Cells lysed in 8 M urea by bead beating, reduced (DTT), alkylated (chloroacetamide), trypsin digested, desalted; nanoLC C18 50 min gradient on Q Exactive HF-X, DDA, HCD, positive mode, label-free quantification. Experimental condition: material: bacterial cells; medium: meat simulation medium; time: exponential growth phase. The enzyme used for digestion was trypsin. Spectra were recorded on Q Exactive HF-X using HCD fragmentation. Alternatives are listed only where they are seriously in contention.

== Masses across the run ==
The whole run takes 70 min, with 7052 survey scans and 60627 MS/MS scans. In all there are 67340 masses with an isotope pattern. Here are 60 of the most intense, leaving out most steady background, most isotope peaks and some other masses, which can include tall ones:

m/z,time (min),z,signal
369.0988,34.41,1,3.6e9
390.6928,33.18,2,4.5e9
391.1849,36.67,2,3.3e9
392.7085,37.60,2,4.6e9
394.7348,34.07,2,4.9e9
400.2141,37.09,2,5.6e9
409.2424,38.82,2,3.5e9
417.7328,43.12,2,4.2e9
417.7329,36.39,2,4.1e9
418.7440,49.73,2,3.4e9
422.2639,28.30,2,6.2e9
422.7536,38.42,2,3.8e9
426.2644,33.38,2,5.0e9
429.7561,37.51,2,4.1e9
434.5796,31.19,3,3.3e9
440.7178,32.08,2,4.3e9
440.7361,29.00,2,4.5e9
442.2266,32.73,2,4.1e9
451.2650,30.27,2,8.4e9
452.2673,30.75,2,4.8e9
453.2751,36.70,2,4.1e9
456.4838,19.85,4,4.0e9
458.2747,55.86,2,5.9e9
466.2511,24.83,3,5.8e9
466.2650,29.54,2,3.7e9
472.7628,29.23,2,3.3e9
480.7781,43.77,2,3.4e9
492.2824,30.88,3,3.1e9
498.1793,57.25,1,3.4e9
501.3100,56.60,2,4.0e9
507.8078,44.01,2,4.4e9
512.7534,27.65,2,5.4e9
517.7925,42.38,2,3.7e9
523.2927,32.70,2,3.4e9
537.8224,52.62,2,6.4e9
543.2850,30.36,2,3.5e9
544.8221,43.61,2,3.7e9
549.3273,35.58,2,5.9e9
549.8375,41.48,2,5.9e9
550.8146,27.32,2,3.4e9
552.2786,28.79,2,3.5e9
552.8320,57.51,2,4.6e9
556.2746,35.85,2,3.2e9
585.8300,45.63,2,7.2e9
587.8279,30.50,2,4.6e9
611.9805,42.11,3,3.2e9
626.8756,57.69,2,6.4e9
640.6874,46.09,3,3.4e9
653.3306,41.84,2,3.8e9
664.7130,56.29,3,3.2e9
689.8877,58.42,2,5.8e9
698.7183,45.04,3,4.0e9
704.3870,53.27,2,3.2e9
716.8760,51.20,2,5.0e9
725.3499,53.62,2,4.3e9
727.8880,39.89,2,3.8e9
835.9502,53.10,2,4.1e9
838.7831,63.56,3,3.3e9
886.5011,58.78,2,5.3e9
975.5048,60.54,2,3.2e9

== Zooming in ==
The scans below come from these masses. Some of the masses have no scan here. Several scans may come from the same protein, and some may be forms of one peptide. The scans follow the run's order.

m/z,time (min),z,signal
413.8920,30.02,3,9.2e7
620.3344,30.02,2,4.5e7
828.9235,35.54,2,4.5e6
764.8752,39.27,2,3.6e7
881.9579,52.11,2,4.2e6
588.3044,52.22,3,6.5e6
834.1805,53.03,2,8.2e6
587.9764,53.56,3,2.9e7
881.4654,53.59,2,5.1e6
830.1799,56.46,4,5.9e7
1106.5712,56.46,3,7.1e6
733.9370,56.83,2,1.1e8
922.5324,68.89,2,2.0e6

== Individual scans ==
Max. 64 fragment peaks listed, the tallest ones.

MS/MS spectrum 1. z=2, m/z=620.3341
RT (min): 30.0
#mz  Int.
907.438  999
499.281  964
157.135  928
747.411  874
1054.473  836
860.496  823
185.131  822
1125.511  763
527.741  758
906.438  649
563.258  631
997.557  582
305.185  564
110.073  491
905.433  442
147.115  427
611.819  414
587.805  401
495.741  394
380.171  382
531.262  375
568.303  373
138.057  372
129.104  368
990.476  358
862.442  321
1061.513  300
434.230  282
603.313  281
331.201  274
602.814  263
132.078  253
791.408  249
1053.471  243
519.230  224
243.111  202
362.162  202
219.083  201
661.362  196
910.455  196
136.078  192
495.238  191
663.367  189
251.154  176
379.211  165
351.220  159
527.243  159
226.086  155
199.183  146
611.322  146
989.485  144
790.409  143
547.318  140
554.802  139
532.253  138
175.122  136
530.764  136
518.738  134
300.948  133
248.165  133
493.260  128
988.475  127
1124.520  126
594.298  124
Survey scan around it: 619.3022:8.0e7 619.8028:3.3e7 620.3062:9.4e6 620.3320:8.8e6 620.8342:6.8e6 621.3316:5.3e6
Leading candidate: NQHLTEQLTR
Confidence in the match: 99%
From: Uncharacterized protein (KII88_07275, A0AB35G042)
Matched peaks:
* 110.073 = Imm-H
* 175.122 = y1
* 226.086 = b2-NH3
* 243.111 = b2
* 362.162 = b3-H2O
* 379.211 = int QHL
* 380.171 = b3
* 493.260 = b4
* 499.281 = y8²⁺
* 554.802 = y9-NH3²⁺
* 611.322 = precursor-H2O²⁺
* 611.819 = precursor-NH3²⁺
* 747.411 = y6
* 860.496 = y7
* 997.557 = y8
Probably mixed in: IAM[+15.9949]DENLEGTK [z=2] - y1 147.115, b2 185.131, y2 248.165, y3 305.185, y4 434.230, y5 547.318, y6 661.362, y7 790.409, y8 905.433

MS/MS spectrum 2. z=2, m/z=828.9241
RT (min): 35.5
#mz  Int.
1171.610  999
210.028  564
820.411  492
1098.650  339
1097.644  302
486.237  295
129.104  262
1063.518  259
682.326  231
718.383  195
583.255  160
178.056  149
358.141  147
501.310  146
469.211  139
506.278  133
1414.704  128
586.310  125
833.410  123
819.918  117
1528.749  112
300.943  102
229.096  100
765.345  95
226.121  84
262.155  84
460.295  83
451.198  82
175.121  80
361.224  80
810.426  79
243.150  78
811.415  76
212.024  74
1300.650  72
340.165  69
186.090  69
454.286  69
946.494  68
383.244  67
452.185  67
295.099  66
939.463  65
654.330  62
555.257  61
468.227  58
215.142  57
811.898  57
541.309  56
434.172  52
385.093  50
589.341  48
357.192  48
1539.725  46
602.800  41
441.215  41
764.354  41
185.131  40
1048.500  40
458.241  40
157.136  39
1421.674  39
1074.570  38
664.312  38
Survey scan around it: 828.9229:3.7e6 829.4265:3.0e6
Leading candidate: KNNEPQLDEEVVSR
Confidence in the match: 99%
From: Uncharacterized protein (KII88_07275, A0AB35G042)
Matched peaks:
* 175.121 = y1
* 226.121 = b2-NH3
* 229.096 = int NN
* 243.150 = b2
* 262.155 = y2
* 340.165 = b3-NH3
* 357.192 = b3
* 358.141 = int NNE
* 361.224 = y3
* 458.241 = a4
* 460.295 = y4
* 468.227 = b4-H2O
* 469.211 = b4-NH3
* 486.237 = b4
* 586.310 = y10²⁺
* 589.341 = y5
* 718.383 = y6
* 819.918 = precursor-H2O²⁺
* 820.411 = precursor-NH3²⁺
* 833.410 = y7
* 939.463 = b8
* 946.494 = y8
* 1074.570 = y9
* 1171.610 = y10
* 1300.650 = y11
* 1414.704 = y12
* 1528.749 = y13

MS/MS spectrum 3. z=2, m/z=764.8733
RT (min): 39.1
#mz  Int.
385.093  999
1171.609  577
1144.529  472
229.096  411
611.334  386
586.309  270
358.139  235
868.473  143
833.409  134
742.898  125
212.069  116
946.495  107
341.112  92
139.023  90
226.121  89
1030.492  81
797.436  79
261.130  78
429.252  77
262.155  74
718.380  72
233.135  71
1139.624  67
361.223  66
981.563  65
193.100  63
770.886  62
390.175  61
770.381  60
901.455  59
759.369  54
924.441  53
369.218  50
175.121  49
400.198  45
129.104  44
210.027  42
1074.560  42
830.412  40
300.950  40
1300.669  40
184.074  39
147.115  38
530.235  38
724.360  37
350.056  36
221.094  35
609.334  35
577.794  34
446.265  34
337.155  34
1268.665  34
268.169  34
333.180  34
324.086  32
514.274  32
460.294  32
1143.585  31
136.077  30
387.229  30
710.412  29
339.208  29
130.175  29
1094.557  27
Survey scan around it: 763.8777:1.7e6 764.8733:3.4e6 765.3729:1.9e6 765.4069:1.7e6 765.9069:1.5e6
Against scan 2, this peptide measures about 128.10 Da lighter. Shared peaks include scan 2's y3, y4, y6, y7, y8, y9, y10 and y10²⁺. Shifted by that mass: that scan's b3 to 229.096 (b2 here), b4 to 358.139 (b3 here).
Leading candidate: NNEPQLDEEVVSR
Confidence in the match: 99%
From: Uncharacterized protein (KII88_07275, A0AB35G042)
Matched peaks:
* 175.121 = y1
* 212.069 = b2-NH3
* 229.096 = b2
* 262.155 = y2
* 339.208 = int PQL
* 341.112 = b3-NH3
* 358.139 = b3
* 361.223 = y3
* 460.294 = y4
* 577.794 = y10-NH3²⁺
* 586.309 = y10²⁺
* 718.380 = y6
* 833.409 = y7
* 946.495 = y8
* 1074.560 = y9
* 1171.609 = y10

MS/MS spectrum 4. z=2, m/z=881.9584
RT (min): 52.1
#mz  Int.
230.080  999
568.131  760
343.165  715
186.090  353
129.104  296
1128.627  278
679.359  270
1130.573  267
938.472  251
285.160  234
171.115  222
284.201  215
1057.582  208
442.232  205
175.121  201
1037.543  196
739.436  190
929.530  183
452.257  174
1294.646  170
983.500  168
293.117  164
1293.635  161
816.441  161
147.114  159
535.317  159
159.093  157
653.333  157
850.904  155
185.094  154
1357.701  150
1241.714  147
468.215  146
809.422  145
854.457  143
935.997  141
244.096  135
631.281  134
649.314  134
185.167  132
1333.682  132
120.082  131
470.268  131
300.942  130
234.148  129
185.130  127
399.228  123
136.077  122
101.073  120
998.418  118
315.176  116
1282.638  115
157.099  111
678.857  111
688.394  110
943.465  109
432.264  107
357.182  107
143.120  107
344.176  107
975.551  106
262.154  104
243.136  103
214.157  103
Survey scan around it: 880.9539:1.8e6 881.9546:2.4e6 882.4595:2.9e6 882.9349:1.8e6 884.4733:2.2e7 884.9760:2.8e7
Leading candidate: SPITAYFEN[+0.9840]NLSLHR
Confidence in the match: 95%
From: Ribosome biogenesis GTPase YqeH (yqeH, A0AB35FXV2)
Matched peaks:
* 120.082 = Imm-F
* 136.077 = Imm-Y
* 157.099 = a2
* 175.121 = y1
* 185.094 = b2
* 399.228 = b4
* 452.257 = b5-H2O
* 470.268 = b5
* 739.436 = y6
* 854.457 = y7
* 983.500 = y8
* 1130.573 = y9
* 1293.635 = y10
* 1294.646 = y10 isotope

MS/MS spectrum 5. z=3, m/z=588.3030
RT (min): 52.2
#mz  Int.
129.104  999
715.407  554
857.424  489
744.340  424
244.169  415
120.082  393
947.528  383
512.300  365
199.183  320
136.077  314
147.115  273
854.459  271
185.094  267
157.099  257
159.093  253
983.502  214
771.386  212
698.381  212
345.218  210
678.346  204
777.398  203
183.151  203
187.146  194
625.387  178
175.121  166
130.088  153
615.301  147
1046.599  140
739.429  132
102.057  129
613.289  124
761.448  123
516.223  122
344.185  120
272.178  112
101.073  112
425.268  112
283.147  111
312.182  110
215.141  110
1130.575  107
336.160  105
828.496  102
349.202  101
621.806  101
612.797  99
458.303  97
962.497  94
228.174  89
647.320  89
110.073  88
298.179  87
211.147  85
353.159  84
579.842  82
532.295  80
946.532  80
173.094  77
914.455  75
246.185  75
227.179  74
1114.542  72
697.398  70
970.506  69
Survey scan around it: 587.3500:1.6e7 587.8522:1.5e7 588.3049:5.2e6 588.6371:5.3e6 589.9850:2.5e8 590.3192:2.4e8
Same neutral mass as scan 4, in a different charge state and at about the same time. The peaks in common include that scan's b2, y1, y6, y7, y8 and y9.
Leading candidate: SPITAYFEN[+0.9840]NLSLHR
Confidence in the match: 95%
From: Ribosome biogenesis GTPase YqeH (yqeH, A0AB35FXV2)
Matched peaks:
* 102.057 = Imm-E
* 110.073 = Imm-H
* 120.082 = Imm-F
* 136.077 = Imm-Y
* 157.099 = a2
* 175.121 = y1
* 185.094 = b2
* 298.179 = b3
* 312.182 = y2
* 336.160 = int TAY
* 425.268 = y3
* 512.300 = y4
* 625.387 = y5
* 647.320 = y10²⁺
* 739.429 = y6
* 854.459 = y7
* 983.502 = y8
* 1130.575 = y9

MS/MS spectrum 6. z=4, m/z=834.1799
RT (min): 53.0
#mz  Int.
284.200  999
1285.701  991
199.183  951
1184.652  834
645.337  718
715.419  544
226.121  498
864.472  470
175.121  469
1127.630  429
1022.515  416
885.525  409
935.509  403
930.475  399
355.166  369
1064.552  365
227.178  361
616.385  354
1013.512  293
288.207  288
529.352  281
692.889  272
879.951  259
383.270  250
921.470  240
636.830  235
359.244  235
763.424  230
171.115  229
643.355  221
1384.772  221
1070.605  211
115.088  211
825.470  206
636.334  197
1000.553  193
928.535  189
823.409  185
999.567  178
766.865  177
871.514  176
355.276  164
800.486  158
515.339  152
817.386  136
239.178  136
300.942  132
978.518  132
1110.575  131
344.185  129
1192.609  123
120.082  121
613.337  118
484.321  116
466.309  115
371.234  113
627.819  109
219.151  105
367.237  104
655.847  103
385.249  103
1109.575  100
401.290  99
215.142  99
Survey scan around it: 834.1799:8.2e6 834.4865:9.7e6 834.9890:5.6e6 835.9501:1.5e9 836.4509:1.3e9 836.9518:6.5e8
Leading candidate: LIGADDFYDKHAGELLTPSPQEATM[+15.9949]TNLIR as its M+1 isotope
Confidence in the match: 99%
From: Ribosome biogenesis GTPase YqeH (yqeH, A0AB35FXV2)
Matched peaks:
* 120.082 = Imm-F
* 171.115 = int IG
* 175.121 = y1
* 199.183 = a2
* 215.142 = int LT
* 226.121 = int PQ
* 227.178 = b2
* 284.200 = b3
* 288.207 = y2
* 355.166 = int PQE
* 401.290 = y3
* 515.339 = y4
* 613.337 = y11-CH4SO²⁺
* 616.385 = y5
* 636.334 = y11-H2O²⁺
* 636.830 = y11-NH3²⁺
* 645.337 = y11²⁺
* 763.424 = y6
* 766.865 = b14²⁺
* 823.409 = b15²⁺
* 864.472 = y7
* 871.514 = y8-CH4SO
* 879.951 = b16²⁺
* 921.470 = b17-H2O²⁺
* 930.475 = b17²⁺
* 935.509 = y8
* 1000.553 = y9-CH4SO
* 1013.512 = b19-H2O²⁺
* 1022.515 = b19²⁺
* 1064.552 = y9
* 1192.609 = y10

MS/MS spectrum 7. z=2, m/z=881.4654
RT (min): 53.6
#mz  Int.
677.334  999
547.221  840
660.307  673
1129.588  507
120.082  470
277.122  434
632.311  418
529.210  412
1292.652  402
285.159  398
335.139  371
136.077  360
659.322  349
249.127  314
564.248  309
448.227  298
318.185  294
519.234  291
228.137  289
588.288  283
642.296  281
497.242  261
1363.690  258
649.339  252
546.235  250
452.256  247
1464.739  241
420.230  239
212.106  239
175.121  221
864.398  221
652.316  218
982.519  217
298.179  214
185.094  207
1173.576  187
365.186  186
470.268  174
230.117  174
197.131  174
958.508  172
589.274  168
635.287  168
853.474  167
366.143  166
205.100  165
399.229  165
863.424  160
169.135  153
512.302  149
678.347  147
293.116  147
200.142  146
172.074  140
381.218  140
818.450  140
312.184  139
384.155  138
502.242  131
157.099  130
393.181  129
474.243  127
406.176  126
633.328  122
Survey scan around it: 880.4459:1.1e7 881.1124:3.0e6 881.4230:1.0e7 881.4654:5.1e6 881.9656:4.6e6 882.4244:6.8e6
Compared with scan 5, the neutral mass is about 0.97 Da lighter. The peaks in common include that scan's b2, b3, y1, y2 and y4. Shifted by that mass: scan 5's y7 to 853.474, y8 to 982.519, y9 to 1129.588.
Leading candidate: SPITAYFENNLSLHR
Confidence in the match: 99%
From: Ribosome biogenesis GTPase YqeH (yqeH, A0AB35FXV2)
Matched peaks:
* 120.082 = Imm-F
* 136.077 = Imm-Y
* 157.099 = a2
* 175.121 = y1
* 185.094 = b2
* 298.179 = b3
* 312.184 = y2
* 381.218 = b4-H2O
* 399.229 = b4
* 452.256 = b5-H2O
* 470.268 = b5
* 512.302 = y4
* 633.328 = b6
* 853.474 = y7
* 982.519 = y8
* 1129.588 = y9
* 1292.652 = y10
* 1363.690 = y11
* 1464.739 = y12

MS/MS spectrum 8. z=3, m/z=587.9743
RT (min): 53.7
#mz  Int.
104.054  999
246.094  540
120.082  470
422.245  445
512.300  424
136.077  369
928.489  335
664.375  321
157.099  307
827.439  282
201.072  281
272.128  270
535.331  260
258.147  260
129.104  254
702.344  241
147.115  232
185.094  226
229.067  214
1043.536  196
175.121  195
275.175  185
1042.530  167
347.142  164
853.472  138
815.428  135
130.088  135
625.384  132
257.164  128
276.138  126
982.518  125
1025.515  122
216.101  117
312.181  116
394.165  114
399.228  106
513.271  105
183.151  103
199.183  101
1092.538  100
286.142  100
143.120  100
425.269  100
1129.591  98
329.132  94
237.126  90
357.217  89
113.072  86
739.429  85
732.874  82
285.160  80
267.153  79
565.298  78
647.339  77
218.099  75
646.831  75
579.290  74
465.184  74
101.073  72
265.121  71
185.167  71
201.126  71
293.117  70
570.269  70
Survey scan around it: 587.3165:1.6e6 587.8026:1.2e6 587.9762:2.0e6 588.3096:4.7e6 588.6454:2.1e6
Same neutral mass as scan 7, at another charge and at about the same time. Shared peaks include scan 7's b2, b4, y1, y2, y4, y7, y8 and y9.
Leading candidate: SPITAYFENNLSLHR
Confidence in the match: 99%
From: Ribosome biogenesis GTPase YqeH (yqeH, A0AB35FXV2)
Matched peaks:
* 120.082 = Imm-F
* 136.077 = Imm-Y
* 157.099 = a2
* 175.121 = y1
* 185.094 = b2
* 312.181 = y2
* 399.228 = b4
* 425.269 = y3
* 512.300 = y4
* 565.298 = y9²⁺
* 625.384 = y5
* 646.831 = y10²⁺
* 732.874 = y12²⁺
* 739.429 = y6
* 853.472 = y7
* 982.518 = y8
* 1129.591 = y9
Probably mixed in: VGDLLGINYLGTHTMR [z=3] - b3 272.128, y6 702.344, y7 815.428, y9 1092.538

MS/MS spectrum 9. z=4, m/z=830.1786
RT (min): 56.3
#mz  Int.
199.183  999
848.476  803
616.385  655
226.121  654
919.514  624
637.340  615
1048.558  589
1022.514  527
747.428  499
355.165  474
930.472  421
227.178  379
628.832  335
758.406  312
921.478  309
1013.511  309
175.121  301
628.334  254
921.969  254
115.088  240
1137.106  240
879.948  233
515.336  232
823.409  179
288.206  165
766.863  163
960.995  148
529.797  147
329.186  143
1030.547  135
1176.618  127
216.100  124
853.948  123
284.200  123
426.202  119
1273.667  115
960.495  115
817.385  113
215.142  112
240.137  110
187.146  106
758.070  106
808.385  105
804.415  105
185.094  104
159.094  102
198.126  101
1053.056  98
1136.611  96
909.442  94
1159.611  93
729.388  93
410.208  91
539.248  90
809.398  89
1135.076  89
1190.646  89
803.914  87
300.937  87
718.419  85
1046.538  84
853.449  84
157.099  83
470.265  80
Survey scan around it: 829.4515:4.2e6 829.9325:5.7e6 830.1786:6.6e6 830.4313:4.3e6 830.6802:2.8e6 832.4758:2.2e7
Leading candidate: LIGADDFYDKHAGELLTPSPQEATMTNLIR as its M+1 isotope
Confidence in the match: 99%
From: Ribosome biogenesis GTPase YqeH (yqeH, A0AB35FXV2)
Matched peaks:
* 157.099 = int PS-CO
* 175.121 = y1
* 185.094 = int PS
* 187.146 = int LT-CO
* 198.126 = int PQ-CO
* 199.183 = a2
* 215.142 = int LT
* 216.100 = int TN
* 226.121 = int PQ
* 227.178 = b2
* 284.200 = b3
* 288.206 = y2
* 329.186 = int TNL
* 355.165 = int PQE
* 410.208 = int PSPQ
* 426.202 = int PQEA
* 470.265 = b5
* 515.336 = y4
* 616.385 = y5
* 628.334 = y11-H2O²⁺
* 628.832 = y11-NH3²⁺
* 637.340 = y11²⁺
* 729.388 = y13²⁺
* 747.428 = y6
* 766.863 = b14²⁺
* 823.409 = b15²⁺
* 848.476 = y7
* 879.948 = b16²⁺
* 919.514 = y8
* 930.472 = b17²⁺
* 1013.511 = b19-H2O²⁺
* 1022.514 = b19²⁺
* 1030.547 = y9-H2O
* 1048.558 = y9
* 1135.076 = b21²⁺
* 1176.618 = y10
* 1273.667 = y11

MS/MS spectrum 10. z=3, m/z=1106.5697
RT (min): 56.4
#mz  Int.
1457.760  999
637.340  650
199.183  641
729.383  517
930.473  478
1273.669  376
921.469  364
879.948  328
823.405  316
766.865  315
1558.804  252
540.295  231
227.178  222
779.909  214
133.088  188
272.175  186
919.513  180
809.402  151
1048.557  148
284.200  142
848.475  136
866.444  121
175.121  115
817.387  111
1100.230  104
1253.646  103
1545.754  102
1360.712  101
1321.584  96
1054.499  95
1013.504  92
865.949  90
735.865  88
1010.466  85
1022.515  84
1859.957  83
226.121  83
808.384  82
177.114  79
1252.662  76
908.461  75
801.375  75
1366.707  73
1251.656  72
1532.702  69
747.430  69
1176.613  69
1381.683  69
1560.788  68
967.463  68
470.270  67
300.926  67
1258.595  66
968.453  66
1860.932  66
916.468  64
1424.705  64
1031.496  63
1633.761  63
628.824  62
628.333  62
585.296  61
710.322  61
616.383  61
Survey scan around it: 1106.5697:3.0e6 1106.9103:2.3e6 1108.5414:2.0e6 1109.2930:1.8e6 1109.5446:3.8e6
Leading candidate: LIGADDFYDKHAGELLTPSPQEATMTNLIR as its M+1 isotope
Confidence in the match: 99%
From: Ribosome biogenesis GTPase YqeH (yqeH, A0AB35FXV2)
Matched peaks:
* 175.121 = y1
* 199.183 = a2
* 226.121 = int PQ
* 227.178 = b2
* 284.200 = b3
* 470.270 = b5
* 585.296 = b6
* 616.383 = y5
* 628.333 = y11-H2O²⁺
* 628.824 = y11-NH3²⁺
* 637.340 = y11²⁺
* 729.383 = y13²⁺
* 747.430 = y6
* 766.865 = b14²⁺
* 779.909 = y14²⁺
* 823.405 = b15²⁺
* 848.475 = y7
* 879.948 = b16²⁺
* 919.513 = y8
* 921.469 = b17-H2O²⁺
* 930.473 = b17²⁺
* 1010.466 = b9
* 1013.504 = b19-H2O²⁺
* 1022.515 = b19²⁺
* 1048.557 = y9
* 1100.230 = precursor-H2O³⁺
* 1176.613 = y10
* 1258.595 = b11-NH3
* 1273.669 = y11
* 1360.712 = y12
* 1366.707 = y24²⁺
* 1457.760 = y13
* 1545.754 = y28²⁺
* 1558.804 = y14
* 1859.957 = b17

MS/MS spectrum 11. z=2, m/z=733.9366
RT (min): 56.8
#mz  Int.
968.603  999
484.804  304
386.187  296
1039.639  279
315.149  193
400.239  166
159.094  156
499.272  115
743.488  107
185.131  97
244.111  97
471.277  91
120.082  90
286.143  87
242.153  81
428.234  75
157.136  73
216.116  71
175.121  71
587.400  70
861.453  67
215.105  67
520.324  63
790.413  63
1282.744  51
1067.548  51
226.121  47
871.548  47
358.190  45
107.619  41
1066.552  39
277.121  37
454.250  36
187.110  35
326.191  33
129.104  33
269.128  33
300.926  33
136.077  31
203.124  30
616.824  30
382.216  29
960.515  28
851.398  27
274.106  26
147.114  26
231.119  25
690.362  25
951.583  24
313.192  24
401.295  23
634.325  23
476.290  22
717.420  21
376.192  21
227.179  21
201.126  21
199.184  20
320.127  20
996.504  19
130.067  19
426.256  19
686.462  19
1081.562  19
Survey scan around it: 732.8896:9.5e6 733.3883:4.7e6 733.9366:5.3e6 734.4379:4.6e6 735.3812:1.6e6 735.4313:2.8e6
Leading candidate: IAGWAPQGVSVLIR
Confidence in the match: 99%
From: Ribosome biogenesis GTPase YqeH (yqeH, A0AB35FXV2)
Matched peaks:
* 157.136 = a2
* 159.094 = Imm-W
* 175.121 = y1
* 185.131 = b2
* 187.110 = int VS
* 199.184 = int LI-CO
* 216.116 = int GW-CO
* 226.121 = int PQ
* 227.179 = int LI
* 242.153 = b3
* 244.111 = int GW
* 315.149 = int AGW
* 382.216 = int PQGV
* 386.187 = int AGWA
* 400.239 = a4
* 401.295 = y3
* 428.234 = b4
* 471.277 = a5
* 476.290 = y9-NH3²⁺
* 484.804 = y9²⁺
* 499.272 = b5
* 520.324 = y10²⁺
* 587.400 = y5
* 686.462 = y6
* 743.488 = y7
* 871.548 = y8
* 951.583 = y9-NH3
* 968.603 = y9
* 1039.639 = y10
* 1282.744 = y12

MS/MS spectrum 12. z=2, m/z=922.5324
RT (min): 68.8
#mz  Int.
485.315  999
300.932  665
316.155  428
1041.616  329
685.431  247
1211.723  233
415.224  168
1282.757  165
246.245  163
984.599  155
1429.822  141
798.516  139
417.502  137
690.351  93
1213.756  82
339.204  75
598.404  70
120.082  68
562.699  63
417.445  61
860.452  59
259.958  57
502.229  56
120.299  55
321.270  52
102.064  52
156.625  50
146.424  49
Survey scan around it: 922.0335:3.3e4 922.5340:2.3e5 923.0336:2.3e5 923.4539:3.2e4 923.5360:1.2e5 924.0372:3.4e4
Leading candidate: SDIVFAGLGWISIPAGIK
Confidence in the match: 99%
From: Ribosome biogenesis GTPase YqeH (yqeH, A0AB35FXV2)
Matched peaks:
* 120.082 = Imm-F
* 316.155 = b3
* 339.204 = int IPAG
* 415.224 = b4
* 485.315 = y5
* 598.404 = y6
* 685.431 = y7
* 690.351 = b7
* 798.516 = y8
* 860.452 = b9
* 984.599 = y9
* 1041.616 = y10
* 1211.723 = y12
* 1282.757 = y13
* 1429.822 = y14

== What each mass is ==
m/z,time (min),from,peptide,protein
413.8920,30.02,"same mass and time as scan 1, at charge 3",NQHLTEQLTR,Uncharacterized protein (A0AB35G042)
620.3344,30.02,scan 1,NQHLTEQLTR,Uncharacterized protein (A0AB35G042)
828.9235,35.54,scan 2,KNNEPQLDEEVVSR,Uncharacterized protein (A0AB35G042)
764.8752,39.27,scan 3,NNEPQLDEEVVSR,Uncharacterized protein (A0AB35G042)
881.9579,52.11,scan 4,SPITAYFEN[+0.9840]NLSLHR,yqeH
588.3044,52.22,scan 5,SPITAYFEN[+0.9840]NLSLHR,yqeH
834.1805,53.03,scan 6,LIGADDFYDKHAGELLTPSPQEATM[+15.9949]TNLIR as its M+1 isotope,yqeH
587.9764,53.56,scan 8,SPITAYFENNLSLHR,yqeH
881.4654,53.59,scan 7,SPITAYFENNLSLHR,yqeH
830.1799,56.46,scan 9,LIGADDFYDKHAGELLTPSPQEATMTNLIR as its M+1 isotope,yqeH
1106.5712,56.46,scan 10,LIGADDFYDKHAGELLTPSPQEATMTNLIR as its M+1 isotope,yqeH
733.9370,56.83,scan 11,IAGWAPQGVSVLIR,yqeH
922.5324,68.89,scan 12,SDIVFAGLGWISIPAGIK,yqeH

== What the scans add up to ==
- Scans 1, 2 and 3: 3 peptides of Uncharacterized protein (KII88_07275, A0AB35G042). These scans cover residues 9-22 and 53-62 of its 117 residues.
- Scans 4, 5, 6, 7, 8, 9, 10, 11 and 12: 4 peptides of Ribosome biogenesis GTPase YqeH (yqeH, A0AB35FXV2). These scans cover residues 292-306, 309-338 and 347-378 of its 382 residues.